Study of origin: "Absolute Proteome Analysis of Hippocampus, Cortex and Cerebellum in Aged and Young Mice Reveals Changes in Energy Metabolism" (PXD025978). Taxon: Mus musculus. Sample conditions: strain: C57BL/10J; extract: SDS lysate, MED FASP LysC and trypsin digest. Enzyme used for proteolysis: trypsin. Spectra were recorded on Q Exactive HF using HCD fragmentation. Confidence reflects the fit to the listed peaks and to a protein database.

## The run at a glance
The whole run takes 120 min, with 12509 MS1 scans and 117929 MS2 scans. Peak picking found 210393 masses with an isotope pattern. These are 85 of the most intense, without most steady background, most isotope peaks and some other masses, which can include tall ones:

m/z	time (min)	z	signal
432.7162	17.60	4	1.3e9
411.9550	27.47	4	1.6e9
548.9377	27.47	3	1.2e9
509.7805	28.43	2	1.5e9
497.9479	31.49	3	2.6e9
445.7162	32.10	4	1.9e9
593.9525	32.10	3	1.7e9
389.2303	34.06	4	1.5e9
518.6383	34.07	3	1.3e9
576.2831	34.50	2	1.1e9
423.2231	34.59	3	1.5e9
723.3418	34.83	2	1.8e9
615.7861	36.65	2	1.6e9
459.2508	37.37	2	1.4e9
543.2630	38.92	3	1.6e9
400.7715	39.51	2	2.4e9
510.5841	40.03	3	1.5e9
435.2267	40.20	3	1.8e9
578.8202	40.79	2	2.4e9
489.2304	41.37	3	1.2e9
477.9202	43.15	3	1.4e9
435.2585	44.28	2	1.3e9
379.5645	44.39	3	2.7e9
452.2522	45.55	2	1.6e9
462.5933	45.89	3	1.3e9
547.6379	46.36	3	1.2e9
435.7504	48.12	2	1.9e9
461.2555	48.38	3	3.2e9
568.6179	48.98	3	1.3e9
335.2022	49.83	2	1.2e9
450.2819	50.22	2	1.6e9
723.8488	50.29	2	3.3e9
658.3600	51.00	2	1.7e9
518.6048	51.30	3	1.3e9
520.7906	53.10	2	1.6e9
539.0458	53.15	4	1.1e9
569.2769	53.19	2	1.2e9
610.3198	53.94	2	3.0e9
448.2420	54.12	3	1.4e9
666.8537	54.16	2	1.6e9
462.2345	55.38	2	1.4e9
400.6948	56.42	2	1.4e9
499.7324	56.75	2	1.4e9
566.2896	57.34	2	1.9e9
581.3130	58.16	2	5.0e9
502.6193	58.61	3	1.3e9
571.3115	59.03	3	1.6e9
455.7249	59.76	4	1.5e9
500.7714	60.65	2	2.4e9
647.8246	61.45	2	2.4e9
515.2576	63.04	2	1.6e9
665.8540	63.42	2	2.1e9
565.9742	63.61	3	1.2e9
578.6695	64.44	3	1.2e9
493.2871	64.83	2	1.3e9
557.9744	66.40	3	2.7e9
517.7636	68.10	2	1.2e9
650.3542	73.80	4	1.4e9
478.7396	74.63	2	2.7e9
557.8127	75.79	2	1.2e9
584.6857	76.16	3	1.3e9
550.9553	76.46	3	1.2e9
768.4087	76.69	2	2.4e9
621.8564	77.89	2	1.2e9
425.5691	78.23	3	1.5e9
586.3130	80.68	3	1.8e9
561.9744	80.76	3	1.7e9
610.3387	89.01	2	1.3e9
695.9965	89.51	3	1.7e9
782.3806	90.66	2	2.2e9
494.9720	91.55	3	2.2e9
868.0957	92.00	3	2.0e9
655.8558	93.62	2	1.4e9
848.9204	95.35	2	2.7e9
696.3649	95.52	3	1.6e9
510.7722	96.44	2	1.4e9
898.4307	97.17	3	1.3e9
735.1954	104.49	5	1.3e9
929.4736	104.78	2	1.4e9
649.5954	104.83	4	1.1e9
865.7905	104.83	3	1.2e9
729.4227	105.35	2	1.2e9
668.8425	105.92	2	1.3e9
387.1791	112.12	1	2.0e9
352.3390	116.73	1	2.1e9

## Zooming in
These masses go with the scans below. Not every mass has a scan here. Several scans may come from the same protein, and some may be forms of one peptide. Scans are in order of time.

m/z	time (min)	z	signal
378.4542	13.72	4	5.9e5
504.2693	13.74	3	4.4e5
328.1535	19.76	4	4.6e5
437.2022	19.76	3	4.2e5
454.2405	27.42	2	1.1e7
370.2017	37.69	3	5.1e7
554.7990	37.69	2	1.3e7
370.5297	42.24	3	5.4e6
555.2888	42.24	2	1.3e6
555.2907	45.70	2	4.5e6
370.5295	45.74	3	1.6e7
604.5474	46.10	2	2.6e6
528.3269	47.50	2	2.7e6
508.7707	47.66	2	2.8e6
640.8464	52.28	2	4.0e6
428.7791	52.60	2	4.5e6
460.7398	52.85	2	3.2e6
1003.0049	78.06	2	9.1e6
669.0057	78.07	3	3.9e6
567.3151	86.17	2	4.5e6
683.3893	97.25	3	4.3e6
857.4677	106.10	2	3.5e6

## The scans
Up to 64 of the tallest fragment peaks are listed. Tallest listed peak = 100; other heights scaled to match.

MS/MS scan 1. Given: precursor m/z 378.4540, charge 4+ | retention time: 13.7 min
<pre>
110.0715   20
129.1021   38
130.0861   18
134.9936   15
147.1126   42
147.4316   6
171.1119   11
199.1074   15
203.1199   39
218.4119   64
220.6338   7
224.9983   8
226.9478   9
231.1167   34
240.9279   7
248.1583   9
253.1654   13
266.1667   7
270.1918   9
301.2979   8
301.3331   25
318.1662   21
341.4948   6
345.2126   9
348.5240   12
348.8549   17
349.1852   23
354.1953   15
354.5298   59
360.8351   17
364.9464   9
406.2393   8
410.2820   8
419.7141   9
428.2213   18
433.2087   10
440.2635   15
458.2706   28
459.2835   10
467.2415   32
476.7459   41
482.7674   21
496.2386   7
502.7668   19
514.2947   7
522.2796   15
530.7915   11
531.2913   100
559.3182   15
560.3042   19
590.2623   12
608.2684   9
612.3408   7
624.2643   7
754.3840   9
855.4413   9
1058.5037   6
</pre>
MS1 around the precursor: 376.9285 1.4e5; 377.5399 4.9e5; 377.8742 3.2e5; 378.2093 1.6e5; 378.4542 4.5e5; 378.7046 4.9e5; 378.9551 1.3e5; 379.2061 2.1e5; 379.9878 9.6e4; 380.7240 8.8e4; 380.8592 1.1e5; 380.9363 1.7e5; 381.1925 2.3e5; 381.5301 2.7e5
Call: IRTSTPTGHGASPTK (99%)
Peak annotations: 110.0715 [Imm-H], 129.1021 [y1-H2O+], 130.0861 [y1-NH3+], 147.1126 [y1+], 220.6338 [b4-H2O++], 248.1583 [y2+], 253.1654 [b2-NH3+], 270.1918 [b2+], 318.1662 [y10+++], 345.2126 [y3+], 349.1852 [y7++], 428.2213 [y9++], 440.2635 [b4-H2O+], 458.2706 [b4+], 476.7459 [y10++], 559.3182 [b5+], 560.3042 [y6+], 754.3840 [y8+]

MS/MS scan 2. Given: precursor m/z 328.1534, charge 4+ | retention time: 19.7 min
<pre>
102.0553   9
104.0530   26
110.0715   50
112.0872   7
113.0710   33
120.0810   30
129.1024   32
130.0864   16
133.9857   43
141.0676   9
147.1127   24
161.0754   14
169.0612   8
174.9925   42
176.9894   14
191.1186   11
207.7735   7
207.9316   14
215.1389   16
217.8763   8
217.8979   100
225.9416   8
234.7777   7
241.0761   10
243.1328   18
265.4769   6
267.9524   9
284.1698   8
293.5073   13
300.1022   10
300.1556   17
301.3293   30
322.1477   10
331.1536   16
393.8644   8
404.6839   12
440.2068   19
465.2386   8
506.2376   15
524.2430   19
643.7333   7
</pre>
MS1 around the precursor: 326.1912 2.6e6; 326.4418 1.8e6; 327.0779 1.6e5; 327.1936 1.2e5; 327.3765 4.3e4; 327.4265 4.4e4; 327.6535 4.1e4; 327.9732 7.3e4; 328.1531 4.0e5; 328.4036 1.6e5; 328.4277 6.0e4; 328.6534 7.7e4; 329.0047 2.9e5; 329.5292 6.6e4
Call: LEGMAFHHCHK (99%)
Peak annotations: 102.0553 [Imm-E], 104.0530 [Imm-M], 110.0715 [Imm-H], 120.0810 [Imm-F], 129.1024 [y1-H2O+], 130.0864 [y1-NH3+], 147.1127 [y1+], 215.1389 [a2+], 243.1328 [b2+], 284.1698 [y2+], 300.1556 [b3+], 331.1536 [y5++], 404.6839 [y6++], 440.2068 [y7++], 524.2430 [y4+]

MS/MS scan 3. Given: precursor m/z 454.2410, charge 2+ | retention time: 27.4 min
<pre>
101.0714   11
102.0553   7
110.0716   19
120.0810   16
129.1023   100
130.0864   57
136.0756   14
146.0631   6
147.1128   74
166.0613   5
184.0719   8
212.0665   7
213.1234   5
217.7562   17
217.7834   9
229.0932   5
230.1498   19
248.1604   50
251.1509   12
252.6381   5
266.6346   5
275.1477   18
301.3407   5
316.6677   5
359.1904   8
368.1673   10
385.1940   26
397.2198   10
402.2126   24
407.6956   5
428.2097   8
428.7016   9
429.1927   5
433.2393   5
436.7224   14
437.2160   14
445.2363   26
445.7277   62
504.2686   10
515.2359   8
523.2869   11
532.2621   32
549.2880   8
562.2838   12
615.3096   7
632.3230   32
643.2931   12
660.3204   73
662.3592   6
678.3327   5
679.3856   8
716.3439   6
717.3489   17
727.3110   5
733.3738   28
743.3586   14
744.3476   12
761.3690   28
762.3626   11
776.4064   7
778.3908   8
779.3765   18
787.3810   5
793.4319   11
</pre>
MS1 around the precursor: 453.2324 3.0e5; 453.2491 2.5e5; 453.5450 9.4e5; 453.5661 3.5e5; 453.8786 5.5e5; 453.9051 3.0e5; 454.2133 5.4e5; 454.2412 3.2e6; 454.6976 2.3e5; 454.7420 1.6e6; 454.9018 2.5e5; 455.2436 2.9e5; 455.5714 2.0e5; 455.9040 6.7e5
Call: NNRFQTK (99%)
Peak annotations: 101.0714 [Imm-Q], 120.0810 [Imm-F], 129.1023 [y1-H2O+], 130.0864 [y1-NH3+], 147.1128 [y1+], 212.0665 [b2-NH3+], 229.0932 [b2+], 230.1498 [y2-H2O+], 248.1604 [y2+], 266.6346 [b4++], 359.1904 [y3-NH3+], 368.1673 [b3-NH3+], 385.1940 [b3+], 397.2198 [y6++], 445.2363 [parent-H2O++], 445.7277 [parent-NH3++], 504.2686 [a4+], 515.2359 [b4-NH3+], 523.2869 [y4+], 532.2621 [b4+], 632.3230 [a5+], 643.2931 [b5-NH3+], 660.3204 [b5+], 662.3592 [y5-NH3+], 679.3856 [y5+], 733.3738 [a6+], 743.3586 [b6-H2O+], 744.3476 [b6-NH3+], 761.3690 [b6+], 776.4064 [y6-NH3+], 793.4319 [y6+]

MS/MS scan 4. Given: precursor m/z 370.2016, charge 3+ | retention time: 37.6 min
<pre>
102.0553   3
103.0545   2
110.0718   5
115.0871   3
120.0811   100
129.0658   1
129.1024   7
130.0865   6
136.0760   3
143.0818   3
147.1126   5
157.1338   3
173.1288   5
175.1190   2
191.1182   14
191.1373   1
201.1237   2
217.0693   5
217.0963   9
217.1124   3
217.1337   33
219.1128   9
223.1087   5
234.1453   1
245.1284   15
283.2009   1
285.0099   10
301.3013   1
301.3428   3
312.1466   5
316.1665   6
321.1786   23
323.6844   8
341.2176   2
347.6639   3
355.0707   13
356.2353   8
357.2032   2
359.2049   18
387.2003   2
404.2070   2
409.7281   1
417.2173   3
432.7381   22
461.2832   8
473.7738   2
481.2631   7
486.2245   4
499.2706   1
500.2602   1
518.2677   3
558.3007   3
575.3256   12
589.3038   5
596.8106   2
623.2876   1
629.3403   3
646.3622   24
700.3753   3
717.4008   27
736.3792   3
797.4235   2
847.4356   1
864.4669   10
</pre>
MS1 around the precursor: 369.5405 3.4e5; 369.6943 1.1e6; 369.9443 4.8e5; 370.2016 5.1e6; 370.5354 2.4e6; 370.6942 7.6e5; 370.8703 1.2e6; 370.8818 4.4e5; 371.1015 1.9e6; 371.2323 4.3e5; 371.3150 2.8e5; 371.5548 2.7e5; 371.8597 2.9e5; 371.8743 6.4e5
Call: FPFAANSRAK (99%)
Peak annotations: 115.0871 [int. AA-CO], 120.0811 [Imm-F], 129.1024 [y1-H2O+], 130.0865 [y1-NH3+], 143.0818 [int. AA], 147.1126 [y1+], 191.1182 [int. FA-CO], 201.1237 [y2-NH3+], 217.1337 [a2+], 219.1128 [int. FA], 245.1284 [b2+], 316.1665 [int. PFA], 321.1786 [y9+++], 323.6844 [y6++], 359.2049 [y7++], 387.2003 [int. PFAA], 432.7381 [y8++], 461.2832 [y4+], 481.2631 [y9++], 558.3007 [y5-NH3+], 575.3256 [y5+], 629.3403 [y6-NH3+], 646.3622 [y6+], 700.3753 [y7-NH3+], 717.4008 [y7+], 847.4356 [y8-NH3+], 864.4669 [y8+]

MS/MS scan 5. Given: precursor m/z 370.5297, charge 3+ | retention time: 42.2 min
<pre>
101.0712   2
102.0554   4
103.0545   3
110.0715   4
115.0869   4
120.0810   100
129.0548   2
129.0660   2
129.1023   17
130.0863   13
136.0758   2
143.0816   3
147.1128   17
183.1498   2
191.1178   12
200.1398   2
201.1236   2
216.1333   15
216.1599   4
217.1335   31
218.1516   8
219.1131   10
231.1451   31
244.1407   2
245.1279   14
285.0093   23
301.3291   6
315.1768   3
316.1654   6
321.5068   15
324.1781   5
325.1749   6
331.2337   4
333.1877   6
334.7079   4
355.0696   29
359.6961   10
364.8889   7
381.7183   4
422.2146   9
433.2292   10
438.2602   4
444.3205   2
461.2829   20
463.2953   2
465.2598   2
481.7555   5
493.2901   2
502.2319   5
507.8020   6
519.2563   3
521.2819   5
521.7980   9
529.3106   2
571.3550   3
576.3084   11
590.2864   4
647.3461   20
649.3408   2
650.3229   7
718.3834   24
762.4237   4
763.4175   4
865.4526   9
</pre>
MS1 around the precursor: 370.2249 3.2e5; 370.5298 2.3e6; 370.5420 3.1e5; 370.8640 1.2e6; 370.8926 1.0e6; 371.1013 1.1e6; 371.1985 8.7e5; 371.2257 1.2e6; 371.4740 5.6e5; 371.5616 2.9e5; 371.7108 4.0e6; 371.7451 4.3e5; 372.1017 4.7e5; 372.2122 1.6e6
Compared with scan 4, this peptide measures about 0.98 Da heavier. The peaks in common include scan 4's b2+, y1+ and y4+. Moved by the same mass, divided by the ion's charge: that scan's y5+ to 576.3084, y6+ to 647.3461, y6++ to 324.1781, y7+ to 718.3834, y7++ to 359.6961.
Call: FPFAAN(+0.98)SRAK (99%)
Peak annotations: 115.0869 [int. AA-CO], 120.0810 [Imm-F], 129.1023 [y1-H2O+], 130.0863 [y1-NH3+], 143.0816 [int. AA], 147.1128 [y1+], 191.1178 [int. FA-CO], 200.1398 [y2-H2O+], 201.1236 [y2-NH3+], 217.1335 [a2+], 218.1516 [y2+], 219.1131 [int. FA], 231.1451 [y4++], 244.1407 [int. SR], 245.1279 [b2+], 315.1768 [int. SRA], 316.1654 [int. PFA], 321.5068 [y9+++], 324.1781 [y6++], 359.6961 [y7++], 433.2292 [y8++], 461.2829 [y4+], 481.7555 [y9++], 502.2319 [int. PFAAN(+0.98)], 576.3084 [y5+], 647.3461 [y6+], 718.3834 [y7+], 865.4526 [y8+]

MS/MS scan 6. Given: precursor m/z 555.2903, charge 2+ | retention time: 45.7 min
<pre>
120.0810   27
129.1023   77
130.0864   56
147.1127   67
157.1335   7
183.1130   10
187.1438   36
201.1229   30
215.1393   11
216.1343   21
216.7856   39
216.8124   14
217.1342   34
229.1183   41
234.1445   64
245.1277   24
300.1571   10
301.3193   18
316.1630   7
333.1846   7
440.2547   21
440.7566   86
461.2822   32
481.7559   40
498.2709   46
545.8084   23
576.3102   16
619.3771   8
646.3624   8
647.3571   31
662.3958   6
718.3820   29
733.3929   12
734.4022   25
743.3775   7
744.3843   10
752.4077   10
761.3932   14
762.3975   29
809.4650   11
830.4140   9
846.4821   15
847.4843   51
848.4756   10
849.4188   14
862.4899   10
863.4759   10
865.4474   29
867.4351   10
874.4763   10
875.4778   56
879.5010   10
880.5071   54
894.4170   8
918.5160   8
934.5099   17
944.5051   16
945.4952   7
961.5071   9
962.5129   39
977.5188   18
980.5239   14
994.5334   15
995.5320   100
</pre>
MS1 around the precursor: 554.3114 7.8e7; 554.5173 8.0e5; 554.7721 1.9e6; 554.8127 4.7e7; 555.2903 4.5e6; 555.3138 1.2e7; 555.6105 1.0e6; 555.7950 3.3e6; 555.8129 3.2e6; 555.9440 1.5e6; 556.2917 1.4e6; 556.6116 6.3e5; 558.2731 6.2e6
The same neutral mass as scan 5, at another charge, but 3 min later. Shared peaks include that scan's b2+, y1+, y4+, y5+, y7+, y8+ and y9++.
Call: FPFAAN(+0.98)SRAK (98%)
Peak annotations: 120.0810 [Imm-F], 129.1023 [y1-H2O+], 130.0864 [y1-NH3+], 147.1127 [y1+], 201.1229 [y2-NH3+], 217.1342 [a2+], 245.1277 [b2+], 316.1630 [int. PFA], 461.2822 [y4+], 481.7559 [y9++], 576.3102 [y5+], 718.3820 [y7+], 865.4474 [y8+], 944.5051 [y9-H2O+], 962.5129 [y9+]

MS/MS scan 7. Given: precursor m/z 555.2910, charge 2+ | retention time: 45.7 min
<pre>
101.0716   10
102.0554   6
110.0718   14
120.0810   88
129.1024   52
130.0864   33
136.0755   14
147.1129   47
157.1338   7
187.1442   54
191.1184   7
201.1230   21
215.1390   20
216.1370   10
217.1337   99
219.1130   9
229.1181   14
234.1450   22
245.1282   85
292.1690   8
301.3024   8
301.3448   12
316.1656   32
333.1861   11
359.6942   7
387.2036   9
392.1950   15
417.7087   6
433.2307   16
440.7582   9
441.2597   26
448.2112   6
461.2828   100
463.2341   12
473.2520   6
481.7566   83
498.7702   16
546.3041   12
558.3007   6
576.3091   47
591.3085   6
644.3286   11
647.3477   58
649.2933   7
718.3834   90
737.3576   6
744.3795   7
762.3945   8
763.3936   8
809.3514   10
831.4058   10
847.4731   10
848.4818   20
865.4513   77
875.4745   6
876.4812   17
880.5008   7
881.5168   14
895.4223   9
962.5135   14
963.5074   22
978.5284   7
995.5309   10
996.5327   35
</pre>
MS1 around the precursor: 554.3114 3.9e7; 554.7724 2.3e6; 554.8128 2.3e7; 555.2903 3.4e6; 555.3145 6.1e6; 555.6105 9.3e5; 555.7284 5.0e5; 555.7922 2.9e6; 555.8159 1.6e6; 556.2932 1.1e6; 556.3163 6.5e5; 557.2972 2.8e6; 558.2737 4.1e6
Same neutral mass as scan 5, in a different charge state, but 4 min later. Recurring here: that scan's y4+, y5+, y6+, y7+, y7++, y8+, y8++ and y9++.
Call: FPFAAN(+0.98)SRAK (99%)
Peak annotations: 120.0810 [Imm-F], 129.1024 [y1-H2O+], 130.0864 [y1-NH3+], 147.1129 [y1+], 191.1184 [int. FA-CO], 201.1230 [y2-NH3+], 217.1337 [a2+], 219.1130 [int. FA], 245.1282 [b2+], 316.1656 [int. PFA], 359.6942 [y7++], 387.2036 [int. PFAA], 392.1950 [b3+], 433.2307 [y8++], 461.2828 [y4+], 463.2341 [b4+], 481.7566 [y9++], 558.3007 [y5-H2O+], 576.3091 [y5+], 647.3477 [y6+], 649.2933 [b6+], 718.3834 [y7+], 865.4513 [y8+], 962.5135 [y9+]

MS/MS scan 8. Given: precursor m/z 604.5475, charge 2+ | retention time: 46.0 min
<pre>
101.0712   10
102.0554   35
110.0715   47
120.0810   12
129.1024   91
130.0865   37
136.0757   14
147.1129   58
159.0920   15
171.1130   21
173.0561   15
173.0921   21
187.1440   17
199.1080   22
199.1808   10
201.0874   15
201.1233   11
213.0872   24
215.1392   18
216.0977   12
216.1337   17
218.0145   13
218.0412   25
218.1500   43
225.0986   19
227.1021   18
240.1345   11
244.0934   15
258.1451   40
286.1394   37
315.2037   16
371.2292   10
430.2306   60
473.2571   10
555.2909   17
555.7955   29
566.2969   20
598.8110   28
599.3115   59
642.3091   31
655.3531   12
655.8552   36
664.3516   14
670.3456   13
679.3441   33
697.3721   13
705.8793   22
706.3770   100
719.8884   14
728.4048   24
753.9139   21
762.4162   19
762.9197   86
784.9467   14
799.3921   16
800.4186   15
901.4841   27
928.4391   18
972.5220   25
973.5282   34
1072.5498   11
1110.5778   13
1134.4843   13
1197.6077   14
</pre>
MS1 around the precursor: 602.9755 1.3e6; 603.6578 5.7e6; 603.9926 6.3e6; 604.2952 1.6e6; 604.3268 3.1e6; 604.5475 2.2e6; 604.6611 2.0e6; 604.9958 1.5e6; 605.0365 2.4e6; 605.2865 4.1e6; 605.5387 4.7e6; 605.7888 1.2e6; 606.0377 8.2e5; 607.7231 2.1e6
Call: no reliable match

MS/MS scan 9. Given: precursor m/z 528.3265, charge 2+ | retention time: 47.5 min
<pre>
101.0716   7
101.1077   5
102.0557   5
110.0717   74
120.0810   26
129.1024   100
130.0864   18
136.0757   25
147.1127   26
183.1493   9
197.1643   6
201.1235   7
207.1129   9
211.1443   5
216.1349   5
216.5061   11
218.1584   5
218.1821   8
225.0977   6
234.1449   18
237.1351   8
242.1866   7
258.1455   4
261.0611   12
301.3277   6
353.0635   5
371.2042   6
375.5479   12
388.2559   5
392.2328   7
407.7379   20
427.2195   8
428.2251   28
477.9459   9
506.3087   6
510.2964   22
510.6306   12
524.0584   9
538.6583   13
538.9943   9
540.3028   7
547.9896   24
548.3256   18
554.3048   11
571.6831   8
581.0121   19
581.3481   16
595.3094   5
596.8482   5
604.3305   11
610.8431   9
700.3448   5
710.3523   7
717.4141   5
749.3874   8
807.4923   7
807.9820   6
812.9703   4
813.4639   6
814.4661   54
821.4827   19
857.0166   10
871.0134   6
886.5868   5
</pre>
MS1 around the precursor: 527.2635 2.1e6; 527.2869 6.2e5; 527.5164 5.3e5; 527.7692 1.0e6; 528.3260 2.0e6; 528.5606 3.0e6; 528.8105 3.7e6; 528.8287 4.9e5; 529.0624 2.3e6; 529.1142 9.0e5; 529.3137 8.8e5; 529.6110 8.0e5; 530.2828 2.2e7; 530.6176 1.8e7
Call: KLPLTDLQK (99%)
Peak annotations: 101.0716 [Imm-Q], 101.1077 [a1+], 129.1024 [y1-H2O+], 130.0864 [y1-NH3+], 147.1127 [y1+], 242.1866 [b2+], 258.1455 [y2-NH3+], 388.2559 [y3+], 407.7379 [y7++], 604.3305 [y5+], 717.4141 [y6+], 814.4661 [y7+]

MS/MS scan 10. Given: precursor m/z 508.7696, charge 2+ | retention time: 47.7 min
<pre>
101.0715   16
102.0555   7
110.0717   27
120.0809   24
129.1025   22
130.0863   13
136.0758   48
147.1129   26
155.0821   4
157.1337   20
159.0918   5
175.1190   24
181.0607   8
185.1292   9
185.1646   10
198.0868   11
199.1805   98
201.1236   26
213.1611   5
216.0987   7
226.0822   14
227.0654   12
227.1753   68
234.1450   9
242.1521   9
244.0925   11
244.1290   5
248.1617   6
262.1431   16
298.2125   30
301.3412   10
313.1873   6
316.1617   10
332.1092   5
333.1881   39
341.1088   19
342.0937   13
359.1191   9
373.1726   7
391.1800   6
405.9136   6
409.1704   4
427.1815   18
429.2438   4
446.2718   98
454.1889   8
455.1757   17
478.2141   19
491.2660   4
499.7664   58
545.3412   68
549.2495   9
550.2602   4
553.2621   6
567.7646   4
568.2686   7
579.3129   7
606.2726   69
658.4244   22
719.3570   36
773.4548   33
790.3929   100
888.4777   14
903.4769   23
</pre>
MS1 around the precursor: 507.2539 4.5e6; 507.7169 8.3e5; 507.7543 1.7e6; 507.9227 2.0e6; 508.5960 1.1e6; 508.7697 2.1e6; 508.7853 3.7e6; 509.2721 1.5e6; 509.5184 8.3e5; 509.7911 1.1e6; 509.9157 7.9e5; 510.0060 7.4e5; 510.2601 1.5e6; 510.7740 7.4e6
Call: QDDLVISAR (99%)
Peak annotations: 101.0715 [a1+], 175.1190 [y1+], 216.0987 [a2+], 226.0822 [b2-H2O+], 227.0654 [b2-NH3+], 244.0925 [b2+], 316.1617 [y3-NH3+], 333.1881 [y3+], 341.1088 [b3-H2O+], 342.0937 [b3-NH3+], 359.1191 [b3+], 429.2438 [y4-NH3+], 446.2718 [y4+], 454.1889 [b4-H2O+], 455.1757 [b4-NH3+], 499.7664 [parent-H2O++], 545.3412 [y5+], 553.2621 [b5-H2O+], 658.4244 [y6+], 773.4548 [y7+], 888.4777 [y8+]

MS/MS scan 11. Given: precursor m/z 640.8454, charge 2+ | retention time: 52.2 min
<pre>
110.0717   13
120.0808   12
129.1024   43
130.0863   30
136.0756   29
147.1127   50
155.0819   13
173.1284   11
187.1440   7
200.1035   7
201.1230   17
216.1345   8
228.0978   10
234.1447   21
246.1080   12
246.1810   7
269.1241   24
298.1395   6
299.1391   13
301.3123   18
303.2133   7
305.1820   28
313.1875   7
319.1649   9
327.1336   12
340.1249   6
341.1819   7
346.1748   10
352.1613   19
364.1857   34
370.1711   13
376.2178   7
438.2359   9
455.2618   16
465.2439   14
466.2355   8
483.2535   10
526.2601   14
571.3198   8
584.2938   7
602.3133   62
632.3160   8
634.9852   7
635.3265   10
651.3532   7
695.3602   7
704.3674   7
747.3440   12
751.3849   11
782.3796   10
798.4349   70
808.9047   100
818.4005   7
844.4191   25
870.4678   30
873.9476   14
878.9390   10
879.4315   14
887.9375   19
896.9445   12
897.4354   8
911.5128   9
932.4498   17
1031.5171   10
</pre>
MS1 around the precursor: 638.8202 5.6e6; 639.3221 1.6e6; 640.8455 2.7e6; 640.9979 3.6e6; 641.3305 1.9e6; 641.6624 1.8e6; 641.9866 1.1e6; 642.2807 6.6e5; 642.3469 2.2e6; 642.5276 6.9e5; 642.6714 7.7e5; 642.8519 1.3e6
Call: PGNTLPVPEATGK (99%)
Peak annotations: 129.1024 [y1-H2O+], 130.0863 [y1-NH3+], 147.1127 [y1+], 155.0819 [b2+], 269.1241 [b3+], 298.1395 [int. PEA], 305.1820 [y3+], 352.1613 [b4-H2O+], 370.1711 [b4+], 376.2178 [y4+], 455.2618 [a5+], 465.2439 [b5-H2O+], 483.2535 [b5+], 602.3133 [y6+], 798.4349 [y8+], 911.5128 [y9+]

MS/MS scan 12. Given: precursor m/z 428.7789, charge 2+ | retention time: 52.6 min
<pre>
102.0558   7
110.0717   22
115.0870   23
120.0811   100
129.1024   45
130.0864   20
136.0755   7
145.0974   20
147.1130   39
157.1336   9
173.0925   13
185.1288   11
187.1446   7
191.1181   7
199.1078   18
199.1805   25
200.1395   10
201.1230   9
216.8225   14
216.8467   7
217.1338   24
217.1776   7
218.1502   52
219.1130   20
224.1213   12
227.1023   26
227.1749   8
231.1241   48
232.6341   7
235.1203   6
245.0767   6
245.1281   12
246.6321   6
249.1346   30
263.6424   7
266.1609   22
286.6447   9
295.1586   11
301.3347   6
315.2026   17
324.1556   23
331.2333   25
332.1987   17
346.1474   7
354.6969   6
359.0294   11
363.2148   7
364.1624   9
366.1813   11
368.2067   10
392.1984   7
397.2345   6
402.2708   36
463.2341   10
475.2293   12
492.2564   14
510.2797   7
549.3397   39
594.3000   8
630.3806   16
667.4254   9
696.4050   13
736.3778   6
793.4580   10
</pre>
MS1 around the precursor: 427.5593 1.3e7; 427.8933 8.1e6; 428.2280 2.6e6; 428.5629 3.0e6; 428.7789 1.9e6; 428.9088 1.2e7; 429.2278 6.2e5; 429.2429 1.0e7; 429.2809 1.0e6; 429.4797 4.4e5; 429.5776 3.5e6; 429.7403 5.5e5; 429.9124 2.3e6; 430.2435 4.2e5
Call: LLLTTPAK (35%); ILLEIGAK (10%)
Another sequence also explains some of the peaks.
Peak annotations for the leading candidate: 129.1024 [y1-H2O+], 130.0864 [y1-NH3+], 147.1130 [y1+], 199.1805 [a2+], 200.1395 [y2-H2O+], 201.1230 [y2-NH3+], 218.1502 [y2+], 227.1749 [b2+], 315.2026 [y3+], 630.3806 [y6+]
Looks chimeric with: KHPEPFFALAK, charge 3, m/z 428.91; its peaks: 266.1609 [b2+], 331.2333 [y3+], 363.2148 [b3+], 402.2708 [y4+], 492.2564 [b4+], 549.3397 [y5+], 696.4050 [y6+], 736.3778 [b6+], 793.4580 [y7+]

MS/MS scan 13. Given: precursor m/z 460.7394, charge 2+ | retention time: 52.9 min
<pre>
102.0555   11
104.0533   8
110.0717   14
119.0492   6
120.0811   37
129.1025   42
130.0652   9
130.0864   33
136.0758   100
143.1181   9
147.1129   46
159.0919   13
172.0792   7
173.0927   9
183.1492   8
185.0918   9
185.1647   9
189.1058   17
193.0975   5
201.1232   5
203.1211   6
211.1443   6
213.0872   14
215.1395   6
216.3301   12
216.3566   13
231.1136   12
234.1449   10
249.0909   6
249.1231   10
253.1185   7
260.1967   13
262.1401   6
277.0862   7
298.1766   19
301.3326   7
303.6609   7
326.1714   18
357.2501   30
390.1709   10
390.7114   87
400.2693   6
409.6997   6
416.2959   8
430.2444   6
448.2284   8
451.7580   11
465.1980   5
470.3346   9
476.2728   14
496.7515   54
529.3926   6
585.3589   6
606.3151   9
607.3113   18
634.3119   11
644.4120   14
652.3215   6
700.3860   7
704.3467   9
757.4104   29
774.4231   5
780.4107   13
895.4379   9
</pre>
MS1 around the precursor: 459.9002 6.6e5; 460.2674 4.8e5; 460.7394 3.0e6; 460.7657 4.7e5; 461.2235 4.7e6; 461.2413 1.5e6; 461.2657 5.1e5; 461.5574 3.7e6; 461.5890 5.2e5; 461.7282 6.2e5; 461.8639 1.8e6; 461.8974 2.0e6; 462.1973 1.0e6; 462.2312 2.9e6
Call: YGDDLPIK (99%)
Peak annotations: 129.1025 [y1-H2O+], 130.0864 [y1-NH3+], 136.0758 [Imm-Y], 147.1129 [y1+], 193.0975 [a2+], 260.1967 [y2+], 326.1714 [int. DLP], 357.2501 [y3+], 470.3346 [y4+], 585.3589 [y5+], 700.3860 [y6+], 757.4104 [y7+]

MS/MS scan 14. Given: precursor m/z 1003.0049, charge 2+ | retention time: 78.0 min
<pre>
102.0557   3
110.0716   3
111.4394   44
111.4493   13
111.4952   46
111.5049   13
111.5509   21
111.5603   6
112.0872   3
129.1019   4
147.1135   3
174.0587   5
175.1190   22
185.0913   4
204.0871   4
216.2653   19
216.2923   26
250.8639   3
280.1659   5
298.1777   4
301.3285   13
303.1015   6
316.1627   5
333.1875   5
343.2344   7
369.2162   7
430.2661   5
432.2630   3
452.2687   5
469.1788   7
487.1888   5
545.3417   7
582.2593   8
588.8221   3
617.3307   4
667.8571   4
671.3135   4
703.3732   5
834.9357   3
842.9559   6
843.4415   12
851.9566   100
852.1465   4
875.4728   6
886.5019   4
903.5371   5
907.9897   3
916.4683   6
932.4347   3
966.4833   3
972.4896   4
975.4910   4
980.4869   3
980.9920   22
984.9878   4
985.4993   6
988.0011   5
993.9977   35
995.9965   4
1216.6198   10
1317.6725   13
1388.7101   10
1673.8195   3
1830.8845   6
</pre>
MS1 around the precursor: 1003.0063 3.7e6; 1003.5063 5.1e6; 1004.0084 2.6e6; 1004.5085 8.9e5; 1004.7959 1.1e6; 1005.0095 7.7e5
Call: (+42.01)-MEPSLATGGSETTRLVSAR (99%)
Peak annotations: 102.0557 [Imm-E], 112.0872 [Imm-R-NH3], 174.0587 [b1+], 175.1190 [y1+], 185.0913 [int. PS], 280.1659 [int. PSL-H2O], 298.1777 [int. PSL], 303.1015 [b2+], 316.1627 [y3-NH3+], 333.1875 [y3+], 369.2162 [int. PSLA], 432.2630 [y4+], 469.1788 [b4-H2O+], 487.1888 [b4+], 545.3417 [y5+], 582.2593 [b5-H2O+], 588.8221 [y11++], 617.3307 [y12++], 667.8571 [y13++], 671.3135 [b6+], 703.3732 [y14++], 842.9559 [y17-H2O++], 843.4415 [y17-NH3++], 851.9566 [y17++], 886.5019 [y8-NH3+], 903.5371 [y8+], 916.4683 [y18++], 993.9977 [parent-H2O++], 1216.6198 [y12-NH3+], 1317.6725 [y13-NH3+], 1388.7101 [y14-NH3+], 1830.8845 [b18+]

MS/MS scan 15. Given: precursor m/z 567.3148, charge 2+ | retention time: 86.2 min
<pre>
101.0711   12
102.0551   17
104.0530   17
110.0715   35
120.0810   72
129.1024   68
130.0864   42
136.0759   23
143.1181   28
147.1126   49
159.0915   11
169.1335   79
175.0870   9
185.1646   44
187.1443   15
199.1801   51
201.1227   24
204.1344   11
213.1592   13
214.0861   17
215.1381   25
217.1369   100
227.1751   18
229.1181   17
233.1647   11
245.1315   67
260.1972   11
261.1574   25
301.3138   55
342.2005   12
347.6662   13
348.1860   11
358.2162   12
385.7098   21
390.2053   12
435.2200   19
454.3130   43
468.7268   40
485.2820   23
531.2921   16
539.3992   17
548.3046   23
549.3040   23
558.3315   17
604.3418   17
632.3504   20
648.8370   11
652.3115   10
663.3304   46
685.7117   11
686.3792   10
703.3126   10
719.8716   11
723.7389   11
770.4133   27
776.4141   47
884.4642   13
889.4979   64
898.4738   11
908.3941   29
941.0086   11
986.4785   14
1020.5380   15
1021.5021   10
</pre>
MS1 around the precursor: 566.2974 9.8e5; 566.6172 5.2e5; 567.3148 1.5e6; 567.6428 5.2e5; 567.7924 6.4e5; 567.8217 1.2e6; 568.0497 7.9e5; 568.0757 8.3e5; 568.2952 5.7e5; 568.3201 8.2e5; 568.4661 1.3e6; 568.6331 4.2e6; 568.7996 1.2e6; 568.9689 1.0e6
Call: LMLLDLSSNK (99%)
Peak annotations: 104.0530 [Imm-M], 129.1024 [y1-H2O+], 130.0864 [y1-NH3+], 147.1126 [y1+], 217.1369 [a2+], 245.1315 [b2+], 261.1574 [y2+], 342.2005 [int. LLD], 348.1860 [y3+], 358.2162 [b3+], 435.2200 [y4+], 548.3046 [y5+], 663.3304 [y6+], 776.4141 [y7+], 889.4979 [y8+], 1020.5380 [y9+]

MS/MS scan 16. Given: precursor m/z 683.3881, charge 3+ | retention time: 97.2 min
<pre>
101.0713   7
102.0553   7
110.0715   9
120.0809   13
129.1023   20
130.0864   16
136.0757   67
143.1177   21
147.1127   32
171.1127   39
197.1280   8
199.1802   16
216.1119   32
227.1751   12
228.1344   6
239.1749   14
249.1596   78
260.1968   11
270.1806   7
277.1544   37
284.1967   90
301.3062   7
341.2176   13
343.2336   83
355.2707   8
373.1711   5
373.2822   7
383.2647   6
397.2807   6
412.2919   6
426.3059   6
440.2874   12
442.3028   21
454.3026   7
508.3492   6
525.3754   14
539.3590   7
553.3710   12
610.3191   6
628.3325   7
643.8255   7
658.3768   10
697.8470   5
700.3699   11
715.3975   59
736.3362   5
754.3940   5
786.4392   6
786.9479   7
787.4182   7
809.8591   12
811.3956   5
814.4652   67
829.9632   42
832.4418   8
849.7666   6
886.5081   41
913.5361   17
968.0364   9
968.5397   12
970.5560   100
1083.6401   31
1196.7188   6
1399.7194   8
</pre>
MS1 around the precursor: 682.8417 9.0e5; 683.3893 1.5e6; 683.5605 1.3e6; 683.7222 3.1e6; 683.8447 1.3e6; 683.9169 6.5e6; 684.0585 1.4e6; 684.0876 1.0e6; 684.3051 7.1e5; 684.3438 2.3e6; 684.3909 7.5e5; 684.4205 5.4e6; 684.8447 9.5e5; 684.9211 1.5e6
Call: LYLSQNQISRFPVELIK (90%)
Peak annotations: 101.0713 [Imm-Q], 102.0553 [Imm-E], 120.0809 [Imm-F], 129.1023 [y1-H2O+], 130.0864 [y1-NH3+], 136.0757 [Imm-Y], 147.1127 [y1+], 249.1596 [a2+], 260.1968 [y2+], 277.1544 [b2+], 355.2707 [y3-H2O+], 373.2822 [y3+], 829.9632 [y14++], 886.5081 [y15++], 968.0364 [y16++], 968.5397 [y16++ M+1]
Looks chimeric with: GILLGVVGTDVPVK, charge 2, m/z 683.92; its peaks: 171.1127 [b2+], 284.1967 [b3+], 343.2336 [y3+], 397.2807 [b4+], 442.3028 [y4+], 454.3026 [b5+], 553.3710 [b6+], 658.3768 [y6+], 715.3975 [y7+], 814.4652 [y8+], 913.5361 [y9+], 970.5560 [y10+], 1083.6401 [y11+], 1196.7188 [y12+]

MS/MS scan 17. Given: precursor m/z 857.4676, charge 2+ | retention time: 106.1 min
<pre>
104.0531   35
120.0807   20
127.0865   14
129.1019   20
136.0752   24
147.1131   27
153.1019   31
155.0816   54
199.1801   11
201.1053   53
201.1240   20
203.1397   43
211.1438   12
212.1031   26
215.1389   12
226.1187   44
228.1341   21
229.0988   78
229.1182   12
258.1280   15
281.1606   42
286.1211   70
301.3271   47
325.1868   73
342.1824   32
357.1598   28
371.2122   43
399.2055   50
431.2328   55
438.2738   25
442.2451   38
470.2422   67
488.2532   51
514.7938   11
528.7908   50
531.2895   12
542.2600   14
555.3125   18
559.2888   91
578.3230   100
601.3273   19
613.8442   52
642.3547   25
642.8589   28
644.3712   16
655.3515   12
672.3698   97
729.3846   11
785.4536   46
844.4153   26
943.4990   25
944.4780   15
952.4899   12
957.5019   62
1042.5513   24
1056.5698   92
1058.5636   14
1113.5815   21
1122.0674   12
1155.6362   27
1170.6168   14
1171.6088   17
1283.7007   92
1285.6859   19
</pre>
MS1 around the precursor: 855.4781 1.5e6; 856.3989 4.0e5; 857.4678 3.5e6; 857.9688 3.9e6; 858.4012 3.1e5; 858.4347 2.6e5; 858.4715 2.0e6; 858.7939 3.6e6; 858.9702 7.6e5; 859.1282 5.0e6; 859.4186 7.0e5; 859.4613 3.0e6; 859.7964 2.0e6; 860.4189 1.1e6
Call: IPNIYAIGDVVAGPMLA (99%)
Peak annotations: 104.0531 [Imm-M], 136.0752 [Imm-Y], 203.1397 [y2+], 211.1438 [b2+], 226.1187 [int. AGP], 228.1341 [int. VAG], 286.1211 [int. GPM], 325.1868 [b3+], 342.1824 [int. PML], 357.1598 [int. AGPM], 399.2055 [int. GPML], 431.2328 [y4+], 438.2738 [b4+], 488.2532 [y5+], 559.2888 [y6+], 601.3273 [b5+], 644.3712 [a6+], 672.3698 [b6+], 785.4536 [b7+], 957.5019 [b9+], 1042.5513 [y11+], 1056.5698 [b10+], 1155.6362 [b11+], 1283.7007 [b13+]

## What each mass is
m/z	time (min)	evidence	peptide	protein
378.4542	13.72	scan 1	IRTSTPTGHGASPTK	Dagla
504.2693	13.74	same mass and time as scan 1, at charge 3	IRTSTPTGHGASPTK	Dagla
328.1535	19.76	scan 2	LEGMAFHHCHK	Slc30a3
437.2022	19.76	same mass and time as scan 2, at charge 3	LEGMAFHHCHK	Slc30a3
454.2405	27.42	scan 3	NNRFQTK	Dld
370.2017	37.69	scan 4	FPFAANSRAK	Dld
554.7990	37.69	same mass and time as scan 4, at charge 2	FPFAANSRAK	Dld
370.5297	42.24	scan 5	FPFAAN(+0.98)SRAK	Dld
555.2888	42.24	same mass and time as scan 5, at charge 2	FPFAAN(+0.98)SRAK	Dld
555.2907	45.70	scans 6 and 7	FPFAAN(+0.98)SRAK	Dld
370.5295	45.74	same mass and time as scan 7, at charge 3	FPFAAN(+0.98)SRAK	Dld
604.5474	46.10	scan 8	not assigned	-
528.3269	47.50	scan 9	KLPLTDLQK	Amigo1
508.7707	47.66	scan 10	QDDLVISAR	Dagla
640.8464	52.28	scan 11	PGNTLPVPEATGK	Amigo1
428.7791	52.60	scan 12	LLLTTPAK (only a guess)	Slit1, if the peptide is right
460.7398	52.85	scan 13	YGDDLPIK	Exd2
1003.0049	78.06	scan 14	(+42.01)-MEPSLATGGSETTRLVSAR	Slc30a3
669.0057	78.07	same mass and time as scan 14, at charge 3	(+42.01)-MEPSLATGGSETTRLVSAR	Slc30a3
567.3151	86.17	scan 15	LMLLDLSSNK	Amigo1
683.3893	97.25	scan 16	LYLSQNQISRFPVELIK	Amigo1
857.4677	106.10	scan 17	IPNIYAIGDVVAGPMLA	Dld

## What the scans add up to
- Scans 1 and 10: 2 peptides of Diacylglycerol lipase-alpha (Dagla, Q6WQJ1). These scans cover residues 1021-1044 of its 1044 residues.
- Scans 2 and 14: 2 peptides of Probable proton-coupled zinc antiporter SLC30A3 (Slc30a3, P97441). These scans cover residues 1-19 and 47-57 of its 388 residues.
- Scans 3, 4, 5, 6, 7 and 17: 3 peptides of Dihydrolipoyl dehydrogenase, mitochondrial (Dld, O08749). These scans cover residues 340-363 and 421-430 of its 509 residues.
- Scans 9, 11, 15 and 16: 4 peptides of Amphoterin-induced protein 1 (Amigo1, Q80ZD8). These scans cover residues 163-179, 187-196, 199-207 and 458-470 of its 492 residues.